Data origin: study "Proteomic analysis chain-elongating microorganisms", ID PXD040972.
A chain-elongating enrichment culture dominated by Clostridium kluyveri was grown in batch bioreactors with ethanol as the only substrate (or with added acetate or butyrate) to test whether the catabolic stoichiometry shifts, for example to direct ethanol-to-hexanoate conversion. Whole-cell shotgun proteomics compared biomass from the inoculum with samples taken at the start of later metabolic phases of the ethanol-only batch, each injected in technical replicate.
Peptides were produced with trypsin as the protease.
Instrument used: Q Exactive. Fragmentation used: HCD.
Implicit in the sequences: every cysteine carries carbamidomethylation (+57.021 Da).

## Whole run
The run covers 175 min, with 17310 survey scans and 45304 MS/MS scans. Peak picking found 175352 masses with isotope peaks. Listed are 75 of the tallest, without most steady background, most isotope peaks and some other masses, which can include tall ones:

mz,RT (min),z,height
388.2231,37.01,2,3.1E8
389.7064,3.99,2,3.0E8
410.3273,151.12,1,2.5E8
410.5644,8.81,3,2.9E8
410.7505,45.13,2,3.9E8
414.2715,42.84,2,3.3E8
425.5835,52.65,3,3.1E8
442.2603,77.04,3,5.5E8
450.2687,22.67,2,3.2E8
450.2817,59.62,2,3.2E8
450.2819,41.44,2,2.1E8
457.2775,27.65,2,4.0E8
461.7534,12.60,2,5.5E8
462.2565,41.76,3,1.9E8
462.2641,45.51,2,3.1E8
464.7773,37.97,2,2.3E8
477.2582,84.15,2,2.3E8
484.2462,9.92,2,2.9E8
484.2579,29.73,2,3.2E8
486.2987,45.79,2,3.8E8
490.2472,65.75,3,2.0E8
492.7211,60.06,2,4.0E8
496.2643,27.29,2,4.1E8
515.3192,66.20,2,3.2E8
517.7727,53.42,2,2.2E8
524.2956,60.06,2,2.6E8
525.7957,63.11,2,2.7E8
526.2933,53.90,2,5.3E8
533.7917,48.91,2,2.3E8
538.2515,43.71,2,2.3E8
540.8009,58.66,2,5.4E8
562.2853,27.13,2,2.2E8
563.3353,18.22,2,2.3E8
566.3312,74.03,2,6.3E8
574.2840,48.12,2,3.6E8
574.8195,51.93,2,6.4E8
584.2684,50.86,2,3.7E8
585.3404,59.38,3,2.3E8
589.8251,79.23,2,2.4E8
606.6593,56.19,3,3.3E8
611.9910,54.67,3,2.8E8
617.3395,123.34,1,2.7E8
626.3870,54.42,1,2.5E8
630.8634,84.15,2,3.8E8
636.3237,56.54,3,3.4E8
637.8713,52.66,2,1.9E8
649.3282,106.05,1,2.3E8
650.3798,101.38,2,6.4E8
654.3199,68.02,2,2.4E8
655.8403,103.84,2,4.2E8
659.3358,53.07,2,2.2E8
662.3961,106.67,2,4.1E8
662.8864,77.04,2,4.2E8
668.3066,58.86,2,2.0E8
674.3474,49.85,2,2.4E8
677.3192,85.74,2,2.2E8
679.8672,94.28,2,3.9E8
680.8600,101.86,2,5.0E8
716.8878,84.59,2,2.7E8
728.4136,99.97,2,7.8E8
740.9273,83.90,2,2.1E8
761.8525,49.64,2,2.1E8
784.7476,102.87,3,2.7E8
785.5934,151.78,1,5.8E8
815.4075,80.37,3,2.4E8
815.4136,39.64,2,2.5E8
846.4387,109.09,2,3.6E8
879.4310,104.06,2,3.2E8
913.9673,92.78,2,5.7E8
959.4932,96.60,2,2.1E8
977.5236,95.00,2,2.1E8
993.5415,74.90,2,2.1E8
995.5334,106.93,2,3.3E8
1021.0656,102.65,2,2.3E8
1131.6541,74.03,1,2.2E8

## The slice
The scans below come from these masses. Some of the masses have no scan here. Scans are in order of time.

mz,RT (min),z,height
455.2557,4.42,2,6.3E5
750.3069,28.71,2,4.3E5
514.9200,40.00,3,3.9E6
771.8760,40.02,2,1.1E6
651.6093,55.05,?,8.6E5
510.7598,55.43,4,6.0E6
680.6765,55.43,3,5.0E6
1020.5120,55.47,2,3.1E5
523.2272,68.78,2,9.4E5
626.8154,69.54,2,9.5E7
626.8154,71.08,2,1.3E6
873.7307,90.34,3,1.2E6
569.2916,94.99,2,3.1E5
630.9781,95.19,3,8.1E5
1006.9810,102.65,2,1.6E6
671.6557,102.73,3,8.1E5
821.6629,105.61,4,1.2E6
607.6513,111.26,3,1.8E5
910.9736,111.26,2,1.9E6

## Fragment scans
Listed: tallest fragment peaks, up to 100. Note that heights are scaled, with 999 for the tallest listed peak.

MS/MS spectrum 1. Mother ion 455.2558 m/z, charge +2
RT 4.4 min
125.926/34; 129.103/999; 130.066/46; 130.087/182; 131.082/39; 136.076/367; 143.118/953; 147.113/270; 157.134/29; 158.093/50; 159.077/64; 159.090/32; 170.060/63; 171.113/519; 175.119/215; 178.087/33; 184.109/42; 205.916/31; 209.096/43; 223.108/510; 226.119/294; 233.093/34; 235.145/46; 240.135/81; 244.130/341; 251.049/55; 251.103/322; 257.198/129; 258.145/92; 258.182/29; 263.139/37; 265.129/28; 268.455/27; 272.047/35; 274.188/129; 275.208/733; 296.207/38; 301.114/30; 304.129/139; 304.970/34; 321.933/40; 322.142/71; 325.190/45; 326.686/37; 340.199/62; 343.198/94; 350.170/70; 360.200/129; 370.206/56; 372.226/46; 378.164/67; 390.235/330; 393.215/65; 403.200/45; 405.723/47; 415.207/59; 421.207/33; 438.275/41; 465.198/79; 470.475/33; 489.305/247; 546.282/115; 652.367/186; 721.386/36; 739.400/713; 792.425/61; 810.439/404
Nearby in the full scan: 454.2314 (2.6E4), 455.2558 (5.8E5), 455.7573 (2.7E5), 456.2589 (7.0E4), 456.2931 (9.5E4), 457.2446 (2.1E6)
Possible sequences: {"VASYVDKK": "99%"}
Labelled peaks:
- y1-H2O, 129.10
- y1-NH3, 130.09
- int. AS-CO, 131.08
- Y immonium, 136.08
- a2, 143.12
- y1, 147.11
- int. AS, 159.08
- b2, 171.11
- int. SY-CO, 223.11
- int. SY-H2O, 233.09
- int. YV-CO, 235.15
- b3-H2O, 240.14
- int. DK, 244.13
- int. SY, 251.10
- y2-H2O, 257.20
- b3, 258.15
- y2-NH3, 258.18
- int. YV, 263.14
- y2, 275.21
- int. ASY-H2O, 304.13
- int. ASY, 322.14
- y5++, 326.69
- int. VDK, 343.20
- int. SYV, 350.17
- y6++, 370.21
- y3-H2O, 372.23
- int. YVD, 378.16
- y3, 390.24
- a4, 393.22
- b4-H2O, 403.20
- y7++, 405.72
- b4, 421.21
- int. SYVD, 465.20
- y4, 489.31
- y5, 652.37
- y6-H2O, 721.39
- y6, 739.40
- y7-H2O, 792.43
- y7, 810.44

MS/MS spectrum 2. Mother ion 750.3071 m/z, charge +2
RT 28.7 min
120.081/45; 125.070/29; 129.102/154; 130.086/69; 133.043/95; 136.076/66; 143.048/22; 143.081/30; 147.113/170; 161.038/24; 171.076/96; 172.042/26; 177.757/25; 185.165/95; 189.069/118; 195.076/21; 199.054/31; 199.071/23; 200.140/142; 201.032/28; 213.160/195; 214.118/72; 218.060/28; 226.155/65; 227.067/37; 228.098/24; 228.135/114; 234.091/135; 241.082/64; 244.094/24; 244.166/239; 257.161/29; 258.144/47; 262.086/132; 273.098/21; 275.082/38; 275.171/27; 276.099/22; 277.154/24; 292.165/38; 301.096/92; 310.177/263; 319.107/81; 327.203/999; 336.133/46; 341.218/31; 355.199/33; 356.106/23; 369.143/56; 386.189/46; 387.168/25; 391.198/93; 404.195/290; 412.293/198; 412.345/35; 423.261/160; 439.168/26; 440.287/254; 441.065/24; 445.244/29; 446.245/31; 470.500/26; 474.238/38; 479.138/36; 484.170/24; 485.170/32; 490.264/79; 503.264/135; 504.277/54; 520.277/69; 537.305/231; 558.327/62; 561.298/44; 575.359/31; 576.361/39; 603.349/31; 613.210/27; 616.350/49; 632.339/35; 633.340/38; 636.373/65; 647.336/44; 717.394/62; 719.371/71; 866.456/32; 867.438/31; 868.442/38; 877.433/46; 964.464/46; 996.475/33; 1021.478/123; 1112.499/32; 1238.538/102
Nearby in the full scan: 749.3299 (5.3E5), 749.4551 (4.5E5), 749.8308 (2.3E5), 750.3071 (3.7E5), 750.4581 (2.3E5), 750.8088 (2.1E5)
Possible sequences: {"CTGCGSCTIVCPK": "99%"}
Labelled peaks:
- y1-H2O, 129.10
- y1-NH3, 130.09
- a1, 133.04
- y1, 147.11
- y2-H2O, 226.16
- a2, 234.09
- y2, 244.17
- b2, 262.09
- int. GCG, 275.08
- b3-H2O, 301.10
- b3, 319.11
- y3-H2O, 386.19
- y3-NH3, 387.17
- y3, 404.20
- int. CTIV, 474.24
- b4, 479.14
- y4, 503.26
- y5, 616.35
- y6, 717.39
- y7, 877.43
- y8, 964.46
- y9, 1021.48
- y11, 1238.54
Apparently also in the isolation window: EEQDEFSAASQQK, charge 2, m/z 748.83; its peaks: y2 275.17, y4 490.26, y5 561.30, y6 632.34, y7 719.37

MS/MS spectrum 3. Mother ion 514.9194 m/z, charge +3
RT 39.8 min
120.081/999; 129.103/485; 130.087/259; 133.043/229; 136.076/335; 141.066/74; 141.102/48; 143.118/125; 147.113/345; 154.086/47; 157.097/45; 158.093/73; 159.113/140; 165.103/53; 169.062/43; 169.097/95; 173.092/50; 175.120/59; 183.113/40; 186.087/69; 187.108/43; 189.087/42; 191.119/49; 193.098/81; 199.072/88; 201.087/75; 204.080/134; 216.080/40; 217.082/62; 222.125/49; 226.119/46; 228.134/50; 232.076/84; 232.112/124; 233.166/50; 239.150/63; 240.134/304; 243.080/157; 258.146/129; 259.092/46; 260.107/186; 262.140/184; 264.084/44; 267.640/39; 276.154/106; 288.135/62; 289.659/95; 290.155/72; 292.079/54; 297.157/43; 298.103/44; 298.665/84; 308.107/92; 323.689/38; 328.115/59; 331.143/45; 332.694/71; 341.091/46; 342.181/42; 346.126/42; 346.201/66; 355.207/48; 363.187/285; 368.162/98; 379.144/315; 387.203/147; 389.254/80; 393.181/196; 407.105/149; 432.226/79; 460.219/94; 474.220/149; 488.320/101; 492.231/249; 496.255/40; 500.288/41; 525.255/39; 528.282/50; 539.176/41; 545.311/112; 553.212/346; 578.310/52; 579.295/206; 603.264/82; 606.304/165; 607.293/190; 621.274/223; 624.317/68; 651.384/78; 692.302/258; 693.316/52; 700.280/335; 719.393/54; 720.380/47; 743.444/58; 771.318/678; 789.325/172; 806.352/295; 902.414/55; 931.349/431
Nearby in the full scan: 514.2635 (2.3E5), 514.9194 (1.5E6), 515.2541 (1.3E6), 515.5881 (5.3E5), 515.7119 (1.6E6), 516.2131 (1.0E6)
Possible sequences: {"QKGYFLNAEESEK": "99%"}
Labelled peaks:
- F immonium, 120.08
- y1-H2O, 129.10
- y1-NH3, 130.09
- Y immonium, 136.08
- y1, 147.11
- y3-H2O++, 173.09
- b2-H2O, 239.15
- b2-NH3, 240.13
- y2-H2O, 258.15
- y2, 276.15
- b3-NH3, 297.16
- int. EES-H2O, 328.12
- int. EES, 346.13
- y3, 363.19
- int. GYF, 368.16
- y8++, 460.22
- y4-H2O, 474.22
- y4, 492.23
- int. KGYF, 496.26
- y5-H2O, 603.26
- b5-H2O, 606.30
- b5-NH3, 607.29
- y5, 621.27
- b5, 624.32
- y6, 692.30
- b6-H2O, 719.39
- b6-NH3, 720.38
- y7-NH3, 789.33
- y7, 806.35
- y8-NH3, 902.41

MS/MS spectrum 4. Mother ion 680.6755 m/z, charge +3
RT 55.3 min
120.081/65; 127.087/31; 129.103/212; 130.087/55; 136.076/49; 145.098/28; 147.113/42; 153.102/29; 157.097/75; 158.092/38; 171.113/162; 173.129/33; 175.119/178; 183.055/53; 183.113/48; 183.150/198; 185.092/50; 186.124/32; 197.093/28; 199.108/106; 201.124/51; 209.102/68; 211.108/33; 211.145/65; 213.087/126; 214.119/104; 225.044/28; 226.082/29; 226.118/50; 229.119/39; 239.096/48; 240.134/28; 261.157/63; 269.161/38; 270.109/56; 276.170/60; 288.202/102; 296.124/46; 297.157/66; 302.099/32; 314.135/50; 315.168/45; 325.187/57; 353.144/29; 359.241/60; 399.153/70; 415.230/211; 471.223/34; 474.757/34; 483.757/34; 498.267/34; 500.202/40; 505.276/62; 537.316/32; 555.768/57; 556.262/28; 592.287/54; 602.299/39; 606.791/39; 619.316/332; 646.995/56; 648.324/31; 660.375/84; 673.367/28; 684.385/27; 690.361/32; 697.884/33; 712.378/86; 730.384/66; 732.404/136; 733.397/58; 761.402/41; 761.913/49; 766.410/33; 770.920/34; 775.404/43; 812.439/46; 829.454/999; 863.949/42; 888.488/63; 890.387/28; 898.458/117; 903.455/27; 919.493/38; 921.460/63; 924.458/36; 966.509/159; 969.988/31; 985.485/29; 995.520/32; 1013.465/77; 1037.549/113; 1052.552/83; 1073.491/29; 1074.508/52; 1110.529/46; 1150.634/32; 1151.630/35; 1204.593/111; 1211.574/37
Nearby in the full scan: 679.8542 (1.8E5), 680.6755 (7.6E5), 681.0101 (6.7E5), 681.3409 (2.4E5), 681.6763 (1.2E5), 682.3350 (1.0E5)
Possible sequences: {"TPDGEFKDIAHPINTQTR": "99%"}
Labelled peaks:
- F immonium, 120.08
- y1-NH3, 158.09
- a2, 171.11
- y1, 175.12
- int. PI-CO, 183.15
- int. PD-CO, 185.09
- b2, 199.11
- int. DI-CO, 201.12
- int. AH, 209.10
- int. PI, 211.15
- int. PD, 213.09
- int. DI, 229.12
- int. PDG, 270.11
- y2, 276.17
- b3-H2O, 296.12
- int. DGE, 302.10
- b3, 314.14
- int. PIN, 325.19
- b4-H2O, 353.14
- int. PDGE, 399.15
- y7++, 415.23
- y8-H2O++, 474.76
- y8++, 483.76
- b5, 500.20
- y4, 505.28
- y5, 619.32
- y17+++, 647.00
- y6, 732.40
- y13-H2O++, 761.91
- y13++, 770.92
- y7, 829.45
- y15++, 863.95
- b8, 890.39
- y16++, 921.46
- b17-H2O++, 924.46
- y8, 966.51
- y17++, 969.99
- y9, 1037.55
- b10, 1074.51
- y10, 1150.63
- y10 isotope, 1151.63
- b11, 1211.57

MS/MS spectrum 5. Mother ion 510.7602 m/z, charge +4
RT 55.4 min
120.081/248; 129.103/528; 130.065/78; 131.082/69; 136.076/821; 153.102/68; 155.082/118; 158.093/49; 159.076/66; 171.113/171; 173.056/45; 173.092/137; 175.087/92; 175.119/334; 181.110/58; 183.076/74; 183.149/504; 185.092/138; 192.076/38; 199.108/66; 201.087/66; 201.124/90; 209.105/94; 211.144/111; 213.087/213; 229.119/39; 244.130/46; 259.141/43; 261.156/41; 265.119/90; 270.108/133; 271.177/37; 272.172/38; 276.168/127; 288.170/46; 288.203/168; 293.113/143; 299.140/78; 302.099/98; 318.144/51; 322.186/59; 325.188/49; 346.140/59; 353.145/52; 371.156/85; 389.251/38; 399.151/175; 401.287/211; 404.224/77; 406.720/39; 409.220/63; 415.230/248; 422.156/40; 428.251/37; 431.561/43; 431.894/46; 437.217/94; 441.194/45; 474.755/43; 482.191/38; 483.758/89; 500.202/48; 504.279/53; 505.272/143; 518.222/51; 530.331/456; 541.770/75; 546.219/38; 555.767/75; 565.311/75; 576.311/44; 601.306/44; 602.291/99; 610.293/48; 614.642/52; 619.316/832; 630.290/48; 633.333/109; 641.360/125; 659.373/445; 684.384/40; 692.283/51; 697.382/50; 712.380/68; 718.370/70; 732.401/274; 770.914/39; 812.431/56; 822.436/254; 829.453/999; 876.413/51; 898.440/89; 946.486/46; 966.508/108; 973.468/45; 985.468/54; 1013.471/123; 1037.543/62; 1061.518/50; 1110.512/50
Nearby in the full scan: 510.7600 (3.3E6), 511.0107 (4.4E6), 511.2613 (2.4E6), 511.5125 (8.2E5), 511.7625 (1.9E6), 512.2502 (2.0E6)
The same neutral mass as scan 4, at another charge and at about the same time. Recurring here: that scan's y5, y6, y7, y7++, y8, y8++, y9 and y13++.
Possible sequences: {"TPDGEFKDIAHPINTQTR": "99%"}
Labelled peaks:
- F immonium, 120.08
- y1-NH3, 158.09
- a2, 171.11
- y1, 175.12
- b2, 199.11
- y2-NH3, 259.14
- int. PDG, 270.11
- y2, 276.17
- int. DGE, 302.10
- int. IAH, 322.19
- int. PIN, 325.19
- b4-H2O, 353.15
- b4, 371.16
- int. PDGE, 399.15
- y3, 404.22
- y7-NH3++, 406.72
- y7++, 415.23
- int. KDIA, 428.25
- int. DIAH, 437.22
- y8-H2O++, 474.76
- b5-H2O, 482.19
- y8++, 483.76
- b5, 500.20
- int. FKDI, 504.28
- y4, 505.27
- int. PDGEF, 546.22
- y5-H2O, 601.31
- y5-NH3, 602.29
- y16+++, 614.64
- y5, 619.32
- y11++, 633.33
- y12++, 697.38
- y6, 732.40
- y13++, 770.91
- y7-NH3, 812.43
- y7, 829.45
- y8, 966.51
- b9-H2O, 985.47
- y9, 1037.54

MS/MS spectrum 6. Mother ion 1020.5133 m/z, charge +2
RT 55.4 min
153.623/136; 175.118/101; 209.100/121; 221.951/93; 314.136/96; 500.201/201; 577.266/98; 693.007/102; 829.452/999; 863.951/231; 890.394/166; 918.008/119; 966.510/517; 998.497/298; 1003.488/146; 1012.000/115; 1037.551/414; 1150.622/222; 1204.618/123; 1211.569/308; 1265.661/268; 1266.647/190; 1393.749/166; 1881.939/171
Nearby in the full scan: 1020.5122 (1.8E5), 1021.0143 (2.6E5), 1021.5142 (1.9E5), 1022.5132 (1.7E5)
The same neutral mass as scan 5, at another charge and at about the same time. The peaks in common include scan 5's b5, y1, y7, y8 and y9.
Possible sequences: {"TPDGEFKDIAHPINTQTR": "99%"}
Labelled peaks:
- y1, 175.12
- b3, 314.14
- b5, 500.20
- y7, 829.45
- y15++, 863.95
- b8, 890.39
- y8, 966.51
- b9, 1003.49
- precursor-NH3++, 1012.00
- y9, 1037.55
- y10, 1150.62
- b11, 1211.57
- y11, 1265.66
- y12, 1393.75

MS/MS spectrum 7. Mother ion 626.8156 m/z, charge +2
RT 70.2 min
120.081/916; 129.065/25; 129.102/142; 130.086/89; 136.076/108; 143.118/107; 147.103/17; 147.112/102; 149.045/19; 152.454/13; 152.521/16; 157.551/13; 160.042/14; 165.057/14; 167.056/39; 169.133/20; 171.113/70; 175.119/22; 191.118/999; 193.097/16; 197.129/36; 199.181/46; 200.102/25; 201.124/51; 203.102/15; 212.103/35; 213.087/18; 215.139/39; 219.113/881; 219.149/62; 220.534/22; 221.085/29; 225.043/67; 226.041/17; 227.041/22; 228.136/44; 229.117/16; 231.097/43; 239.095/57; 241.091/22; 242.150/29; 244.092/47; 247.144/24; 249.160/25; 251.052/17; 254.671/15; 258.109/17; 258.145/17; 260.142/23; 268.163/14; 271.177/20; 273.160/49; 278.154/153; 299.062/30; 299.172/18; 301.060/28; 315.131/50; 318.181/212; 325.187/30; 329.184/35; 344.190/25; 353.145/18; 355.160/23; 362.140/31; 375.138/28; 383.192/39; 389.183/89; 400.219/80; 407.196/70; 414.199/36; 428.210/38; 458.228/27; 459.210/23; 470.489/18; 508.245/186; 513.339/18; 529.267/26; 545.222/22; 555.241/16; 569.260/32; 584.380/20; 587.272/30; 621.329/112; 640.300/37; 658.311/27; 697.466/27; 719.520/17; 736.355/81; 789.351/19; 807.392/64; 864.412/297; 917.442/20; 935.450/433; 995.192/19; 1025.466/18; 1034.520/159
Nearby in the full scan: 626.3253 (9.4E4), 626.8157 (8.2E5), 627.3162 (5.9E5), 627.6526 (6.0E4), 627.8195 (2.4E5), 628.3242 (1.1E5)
Possible sequences: {"AFVAGADITEMK": "75%"}
Labelled peaks:
- F immonium, 120.08
- int. AG, 129.07
- y1-H2O, 129.10
- y1-NH3, 130.09
- int. VA-CO, 143.12
- y1, 147.11
- int. VA, 171.11
- a2, 191.12
- int. IT-H2O, 197.13
- int. AGA, 200.10
- int. DI-CO, 201.12
- int. TE-CO, 203.10
- int. TE-H2O, 213.09
- int. IT, 215.14
- b2, 219.11
- int. FV-CO, 219.15
- int. VAG, 228.14
- int. DI, 229.12
- int. TE, 231.10
- int. GAD, 244.09
- int. FV, 247.14
- y2-H2O, 260.14
- y2, 278.15
- int. VAGA, 299.17
- int. AGAD, 315.13
- b3, 318.18
- int. TEM, 362.14
- y3-H2O, 389.18
- y3, 407.20
- int. DITE, 459.21
- y4, 508.25
- y5, 621.33
- y6, 736.36
- y7, 807.39
- y8, 864.41
- y9-H2O, 917.44
- y9, 935.45
- y10, 1034.52

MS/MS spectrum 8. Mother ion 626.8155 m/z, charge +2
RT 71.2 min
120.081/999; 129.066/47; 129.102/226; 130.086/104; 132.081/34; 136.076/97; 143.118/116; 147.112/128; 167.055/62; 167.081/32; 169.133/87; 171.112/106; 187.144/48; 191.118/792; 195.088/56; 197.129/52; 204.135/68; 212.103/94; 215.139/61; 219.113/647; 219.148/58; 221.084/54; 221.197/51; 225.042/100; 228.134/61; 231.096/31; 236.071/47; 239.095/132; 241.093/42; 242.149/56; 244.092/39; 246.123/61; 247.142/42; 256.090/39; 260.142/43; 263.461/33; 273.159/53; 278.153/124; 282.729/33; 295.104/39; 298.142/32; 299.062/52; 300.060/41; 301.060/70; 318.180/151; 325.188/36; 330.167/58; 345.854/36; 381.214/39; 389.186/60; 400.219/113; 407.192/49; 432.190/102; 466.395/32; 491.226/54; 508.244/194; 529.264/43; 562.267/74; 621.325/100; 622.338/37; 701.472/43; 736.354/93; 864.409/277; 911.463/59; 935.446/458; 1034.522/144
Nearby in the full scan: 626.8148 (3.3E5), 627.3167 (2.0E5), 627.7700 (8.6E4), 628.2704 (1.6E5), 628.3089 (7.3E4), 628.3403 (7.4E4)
Possible sequences: {"AFVAGADITEMK": "75%"}
Labelled peaks:
- F immonium, 120.08
- int. AG, 129.07
- y1-H2O, 129.10
- y1-NH3, 130.09
- int. VA-CO, 143.12
- y1, 147.11
- int. VA, 171.11
- int. IT-CO, 187.14
- a2, 191.12
- int. IT-H2O, 197.13
- int. IT, 215.14
- b2, 219.11
- int. FV-CO, 219.15
- int. VAG, 228.13
- int. TE, 231.10
- int. GAD, 244.09
- int. FV, 247.14
- y2-H2O, 260.14
- y2, 278.15
- b3, 318.18
- int. DIT, 330.17
- y3-H2O, 389.19
- y3, 407.19
- y4, 508.24
- y5, 621.33
- y6, 736.35
- y8, 864.41
- y9, 935.45
- y10, 1034.52

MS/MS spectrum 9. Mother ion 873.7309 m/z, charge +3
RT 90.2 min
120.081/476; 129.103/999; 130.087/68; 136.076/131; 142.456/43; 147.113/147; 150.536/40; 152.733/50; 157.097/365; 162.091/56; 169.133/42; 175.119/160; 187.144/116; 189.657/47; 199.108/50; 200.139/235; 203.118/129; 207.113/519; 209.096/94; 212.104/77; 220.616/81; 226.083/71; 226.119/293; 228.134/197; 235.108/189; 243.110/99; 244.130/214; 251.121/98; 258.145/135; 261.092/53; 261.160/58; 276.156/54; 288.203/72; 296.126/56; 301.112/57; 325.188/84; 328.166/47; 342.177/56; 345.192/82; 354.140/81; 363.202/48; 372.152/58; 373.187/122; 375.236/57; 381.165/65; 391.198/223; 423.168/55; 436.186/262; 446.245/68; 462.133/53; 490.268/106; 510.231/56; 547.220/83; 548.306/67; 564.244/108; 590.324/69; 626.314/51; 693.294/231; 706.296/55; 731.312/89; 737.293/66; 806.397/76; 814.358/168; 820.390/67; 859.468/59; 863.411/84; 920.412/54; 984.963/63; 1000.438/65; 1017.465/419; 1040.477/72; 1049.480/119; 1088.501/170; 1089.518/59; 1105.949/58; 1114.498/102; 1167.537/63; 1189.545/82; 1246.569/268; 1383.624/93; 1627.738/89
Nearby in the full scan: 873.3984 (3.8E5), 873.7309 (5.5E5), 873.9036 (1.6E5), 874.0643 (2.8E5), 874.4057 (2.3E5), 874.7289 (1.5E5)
Possible sequences: {"GVSFMENQVGWHGTAPNIEQCEK with an M+1 precursor": "98%"}
Labelled peaks:
- F immonium, 120.08
- a2, 129.10
- y1-NH3, 130.09
- y1, 147.11
- b2, 157.10
- int. QV-CO, 200.14
- int. SF-CO, 207.11
- int. PN, 212.10
- b3-H2O, 226.12
- int. QV, 228.13
- int. SF, 235.11
- int. NQ, 243.11
- b3, 244.13
- y2-H2O, 258.15
- int. ME, 261.09
- y2, 276.16
- int. PNI, 325.19
- int. NQV, 342.18
- int. ENQ-H2O, 354.14
- a4, 363.20
- int. ENQ, 372.15
- b4-H2O, 373.19
- int. GWH, 381.17
- b4, 391.20
- y3, 436.19
- y4-NH3, 547.22
- y4, 564.24
- y5, 693.29
- y15++, 863.41
- y7, 920.41
- y8-NH3, 1000.44
- y8, 1017.47
- y18-NH3++, 1040.48
- b10, 1049.48
- y9, 1088.50
- y19++, 1114.50
- y10, 1189.55
- y11, 1246.57
- y12, 1383.62

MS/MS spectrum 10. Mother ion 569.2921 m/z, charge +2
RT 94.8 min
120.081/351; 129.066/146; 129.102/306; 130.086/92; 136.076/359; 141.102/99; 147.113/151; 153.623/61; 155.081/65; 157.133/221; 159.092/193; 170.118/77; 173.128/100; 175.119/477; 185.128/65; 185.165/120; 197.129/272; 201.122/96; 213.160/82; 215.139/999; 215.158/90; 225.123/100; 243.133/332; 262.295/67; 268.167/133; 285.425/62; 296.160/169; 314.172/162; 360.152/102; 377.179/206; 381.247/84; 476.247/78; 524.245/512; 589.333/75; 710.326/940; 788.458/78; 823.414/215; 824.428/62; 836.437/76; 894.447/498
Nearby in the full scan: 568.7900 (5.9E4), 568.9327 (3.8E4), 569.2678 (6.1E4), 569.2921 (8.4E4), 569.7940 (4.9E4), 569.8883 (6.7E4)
Possible sequences: {"EIAIWFSDR with an M+1 precursor": "99%"}
Labelled peaks:
- F immonium, 120.08
- int. IA-CO, 157.13
- W immonium, 159.09
- y1, 175.12
- int. IA, 185.13
- a2, 215.14
- b2-H2O, 225.12
- b2, 243.13
- b3-H2O, 296.16
- b3, 314.17
- y3-NH3, 360.15
- y3, 377.18
- y4, 524.25
- y5, 710.33
- y6, 823.41
- y7, 894.45

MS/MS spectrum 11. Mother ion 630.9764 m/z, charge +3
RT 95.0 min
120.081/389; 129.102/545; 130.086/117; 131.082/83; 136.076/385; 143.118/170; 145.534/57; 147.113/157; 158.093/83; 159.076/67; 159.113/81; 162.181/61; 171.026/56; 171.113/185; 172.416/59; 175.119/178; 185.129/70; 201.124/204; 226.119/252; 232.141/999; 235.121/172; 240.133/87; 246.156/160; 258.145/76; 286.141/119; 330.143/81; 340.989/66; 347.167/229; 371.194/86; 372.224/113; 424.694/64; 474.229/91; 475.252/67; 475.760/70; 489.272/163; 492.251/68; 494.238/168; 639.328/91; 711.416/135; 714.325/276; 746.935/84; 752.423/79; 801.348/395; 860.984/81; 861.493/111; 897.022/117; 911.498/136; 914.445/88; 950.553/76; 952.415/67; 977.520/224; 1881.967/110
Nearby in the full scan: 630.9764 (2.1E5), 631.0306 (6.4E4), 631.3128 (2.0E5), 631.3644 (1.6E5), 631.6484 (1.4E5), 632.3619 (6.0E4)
Possible sequences: {"KETDKFDILSGYFN[+0.9840]GR": "99%"}
Labelled peaks:
- F immonium, 120.08
- Y immonium, 136.08
- y1-NH3, 158.09
- y1, 175.12
- int. LS, 201.12
- y2, 232.14
- b2-H2O, 240.13
- b2, 258.15
- y3-NH3, 330.14
- y3, 347.17
- int. FDIL, 489.27
- y4, 494.24
- y6, 714.33
- y7, 801.35
- y8, 914.45

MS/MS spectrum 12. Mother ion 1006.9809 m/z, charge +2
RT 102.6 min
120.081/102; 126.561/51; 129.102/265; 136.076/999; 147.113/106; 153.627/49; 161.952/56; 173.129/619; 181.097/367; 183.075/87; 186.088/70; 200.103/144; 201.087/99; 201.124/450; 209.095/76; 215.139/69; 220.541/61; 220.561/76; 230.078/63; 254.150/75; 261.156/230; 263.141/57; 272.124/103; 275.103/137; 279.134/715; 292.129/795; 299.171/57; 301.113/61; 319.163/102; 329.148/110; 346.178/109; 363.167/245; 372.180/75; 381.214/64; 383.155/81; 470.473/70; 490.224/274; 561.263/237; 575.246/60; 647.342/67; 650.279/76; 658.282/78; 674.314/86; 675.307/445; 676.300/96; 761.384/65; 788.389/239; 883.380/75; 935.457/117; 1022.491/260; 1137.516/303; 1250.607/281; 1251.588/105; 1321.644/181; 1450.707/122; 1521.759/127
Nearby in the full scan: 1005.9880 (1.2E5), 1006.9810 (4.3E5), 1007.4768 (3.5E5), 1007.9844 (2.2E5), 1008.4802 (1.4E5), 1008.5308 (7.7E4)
Possible sequences: {"TVYQAEALDSFLNANDNK": "99%"}
Labelled peaks:
- F immonium, 120.08
- y1-H2O, 129.10
- Y immonium, 136.08
- y1, 147.11
- a2, 173.13
- int. AE-H2O, 183.08
- int. NA, 186.09
- int. QA, 200.10
- int. AE, 201.09
- b2, 201.12
- int. ND, 230.08
- y2, 261.16
- int. VY, 263.14
- int. AEA, 272.12
- int. YQ, 292.13
- int. LNA, 299.17
- int. AND, 301.11
- int. QAE, 329.15
- b3-H2O, 346.18
- int. YQA, 363.17
- y4, 490.22
- y5, 561.26
- y6-NH3, 658.28
- b6-H2O, 674.31
- y6, 675.31
- y7, 788.39
- y8, 935.46
- y9, 1022.49
- y10, 1137.52
- y11, 1250.61
- y12, 1321.64

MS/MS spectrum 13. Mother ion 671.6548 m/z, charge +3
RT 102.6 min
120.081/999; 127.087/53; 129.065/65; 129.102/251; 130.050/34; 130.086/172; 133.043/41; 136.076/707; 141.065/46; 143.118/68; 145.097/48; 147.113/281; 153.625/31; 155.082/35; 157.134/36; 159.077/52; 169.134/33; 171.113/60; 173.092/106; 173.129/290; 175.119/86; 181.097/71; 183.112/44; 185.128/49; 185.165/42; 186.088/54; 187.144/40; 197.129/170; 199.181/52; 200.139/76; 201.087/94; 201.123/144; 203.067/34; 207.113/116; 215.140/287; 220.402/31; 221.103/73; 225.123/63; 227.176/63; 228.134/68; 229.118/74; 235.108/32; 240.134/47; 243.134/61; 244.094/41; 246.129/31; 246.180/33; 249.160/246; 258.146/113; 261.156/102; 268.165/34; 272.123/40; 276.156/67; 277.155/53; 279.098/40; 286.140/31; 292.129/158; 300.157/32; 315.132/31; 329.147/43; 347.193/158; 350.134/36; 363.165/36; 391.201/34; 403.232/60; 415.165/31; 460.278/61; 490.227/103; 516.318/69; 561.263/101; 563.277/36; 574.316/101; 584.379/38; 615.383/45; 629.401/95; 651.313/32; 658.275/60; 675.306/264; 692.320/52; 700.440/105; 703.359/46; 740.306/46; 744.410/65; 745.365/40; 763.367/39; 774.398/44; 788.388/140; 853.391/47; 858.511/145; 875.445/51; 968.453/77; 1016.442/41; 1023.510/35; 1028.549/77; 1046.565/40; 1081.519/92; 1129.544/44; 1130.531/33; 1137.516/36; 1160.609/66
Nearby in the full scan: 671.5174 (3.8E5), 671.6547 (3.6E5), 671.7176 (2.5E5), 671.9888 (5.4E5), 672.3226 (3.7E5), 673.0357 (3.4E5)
Same neutral mass as scan 12, at another charge and at about the same time. The peaks in common include scan 12's b2, y1, y2, y4, y5, y6, y7 and y10.
Possible sequences: {"TVYQAEALDSFLNANDNK": "99%"}
Labelled peaks:
- F immonium, 120.08
- y1-H2O, 129.10
- y1-NH3, 130.09
- Y immonium, 136.08
- y1, 147.11
- int. AL-CO, 157.13
- int. AE-CO, 173.09
- a2, 173.13
- b2-H2O, 183.11
- int. AL, 185.13
- int. NA, 186.09
- int. LN-CO, 200.14
- int. AE, 201.09
- b2, 201.12
- int. DS, 203.07
- int. SF-CO, 207.11
- int. LN, 228.13
- int. LD, 229.12
- int. SF, 235.11
- y2, 261.16
- int. AEA, 272.12
- int. YQ, 292.13
- int. ALD, 300.16
- y6-H2O++, 329.15
- int. DSF, 350.13
- int. YQA, 363.17
- y4, 490.23
- y5, 561.26
- b5, 563.28
- y6-NH3, 658.28
- y6, 675.31
- b6, 692.32
- b7, 763.37
- y7, 788.39
- y10, 1137.52

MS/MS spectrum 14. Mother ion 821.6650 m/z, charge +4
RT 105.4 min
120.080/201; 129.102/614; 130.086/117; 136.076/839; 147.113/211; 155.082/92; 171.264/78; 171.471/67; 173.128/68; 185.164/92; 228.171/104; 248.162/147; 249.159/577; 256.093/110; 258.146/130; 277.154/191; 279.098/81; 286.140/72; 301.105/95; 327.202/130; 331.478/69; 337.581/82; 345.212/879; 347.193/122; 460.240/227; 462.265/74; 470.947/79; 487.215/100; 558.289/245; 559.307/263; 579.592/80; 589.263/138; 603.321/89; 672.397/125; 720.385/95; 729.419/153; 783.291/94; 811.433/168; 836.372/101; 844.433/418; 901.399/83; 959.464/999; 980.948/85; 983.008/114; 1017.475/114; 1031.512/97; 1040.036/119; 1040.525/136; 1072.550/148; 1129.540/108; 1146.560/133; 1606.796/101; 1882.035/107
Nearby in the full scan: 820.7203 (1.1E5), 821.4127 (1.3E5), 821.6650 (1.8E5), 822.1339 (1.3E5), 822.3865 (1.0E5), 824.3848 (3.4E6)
Possible sequences: {"VKNSEPGVGYDVLTDKYVNMIDN[+0.9840]GIVDPTK with an M+2 precursor": "90%"}
Labelled peaks:
- y1-H2O, 129.10
- y1-NH3, 130.09
- Y immonium, 136.08
- y1, 147.11
- int. PG, 155.08
- b2, 228.17
- y2, 248.16
- int. YD, 279.10
- int. N[+0.9840]GI, 286.14
- y3-H2O, 327.20
- y3, 345.21
- y4, 460.24
- b5, 558.29
- y5, 559.31
- int. PGVGYD, 589.26
- y6, 672.40
- y7, 729.42
- b8, 811.43
- y8, 844.43
- y9, 959.46
- b18++, 983.01
- b10, 1031.51
- b19++, 1040.04
- y10, 1072.55
- b11, 1146.56

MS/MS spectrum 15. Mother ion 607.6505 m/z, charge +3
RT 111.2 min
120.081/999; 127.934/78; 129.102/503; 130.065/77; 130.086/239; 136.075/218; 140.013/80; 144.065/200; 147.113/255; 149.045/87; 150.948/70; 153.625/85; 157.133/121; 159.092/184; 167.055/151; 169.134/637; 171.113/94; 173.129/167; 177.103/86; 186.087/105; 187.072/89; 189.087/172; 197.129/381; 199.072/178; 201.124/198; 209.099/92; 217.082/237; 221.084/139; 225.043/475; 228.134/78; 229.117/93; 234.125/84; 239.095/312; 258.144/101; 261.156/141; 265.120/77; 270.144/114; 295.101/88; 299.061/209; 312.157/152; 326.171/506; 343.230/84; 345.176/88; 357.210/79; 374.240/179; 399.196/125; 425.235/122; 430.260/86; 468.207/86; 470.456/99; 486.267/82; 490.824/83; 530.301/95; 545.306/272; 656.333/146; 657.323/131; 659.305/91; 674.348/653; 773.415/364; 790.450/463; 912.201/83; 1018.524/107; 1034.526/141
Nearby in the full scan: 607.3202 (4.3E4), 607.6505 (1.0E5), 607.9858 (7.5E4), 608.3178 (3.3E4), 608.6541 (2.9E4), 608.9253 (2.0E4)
Possible sequences: {"DTLSSLGINFVEGNNLK": "90%"}
Labelled peaks:
- F immonium, 120.08
- y1-H2O, 129.10
- y1-NH3, 130.09
- y1, 147.11
- a2, 189.09
- b2-H2O, 199.07
- b2, 217.08
- int. SLG, 258.14
- b3-H2O, 312.16
- int. SSLG, 345.18
- y3-NH3, 357.21
- y3, 374.24
- int. GNNL, 399.20
- y5, 545.31
- y6-NH3, 657.32
- y7, 773.42
- y9, 1034.53

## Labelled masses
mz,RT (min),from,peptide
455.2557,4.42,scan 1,VASYVDKK
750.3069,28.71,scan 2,CTGCGSCTIVCPK
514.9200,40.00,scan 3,QKGYFLNAEESEK
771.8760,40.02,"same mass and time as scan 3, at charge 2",QKGYFLNAEESEK
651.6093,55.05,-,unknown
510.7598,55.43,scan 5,TPDGEFKDIAHPINTQTR
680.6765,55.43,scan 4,TPDGEFKDIAHPINTQTR
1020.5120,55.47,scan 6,TPDGEFKDIAHPINTQTR
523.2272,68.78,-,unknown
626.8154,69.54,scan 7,AFVAGADITEMK (uncertain)
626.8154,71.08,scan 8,AFVAGADITEMK (uncertain)
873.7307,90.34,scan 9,GVSFMENQVGWHGTAPNIEQCEK with an M+1 precursor
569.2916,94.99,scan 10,EIAIWFSDR with an M+1 precursor
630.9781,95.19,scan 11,KETDKFDILSGYFN[+0.9840]GR
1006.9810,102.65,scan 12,TVYQAEALDSFLNANDNK
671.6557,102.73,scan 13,TVYQAEALDSFLNANDNK
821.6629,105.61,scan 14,VKNSEPGVGYDVLTDKYVNMIDN[+0.9840]GIVDPTK with an M+2 precursor
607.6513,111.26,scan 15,DTLSSLGINFVEGNNLK
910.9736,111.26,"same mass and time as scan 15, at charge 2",DTLSSLGINFVEGNNLK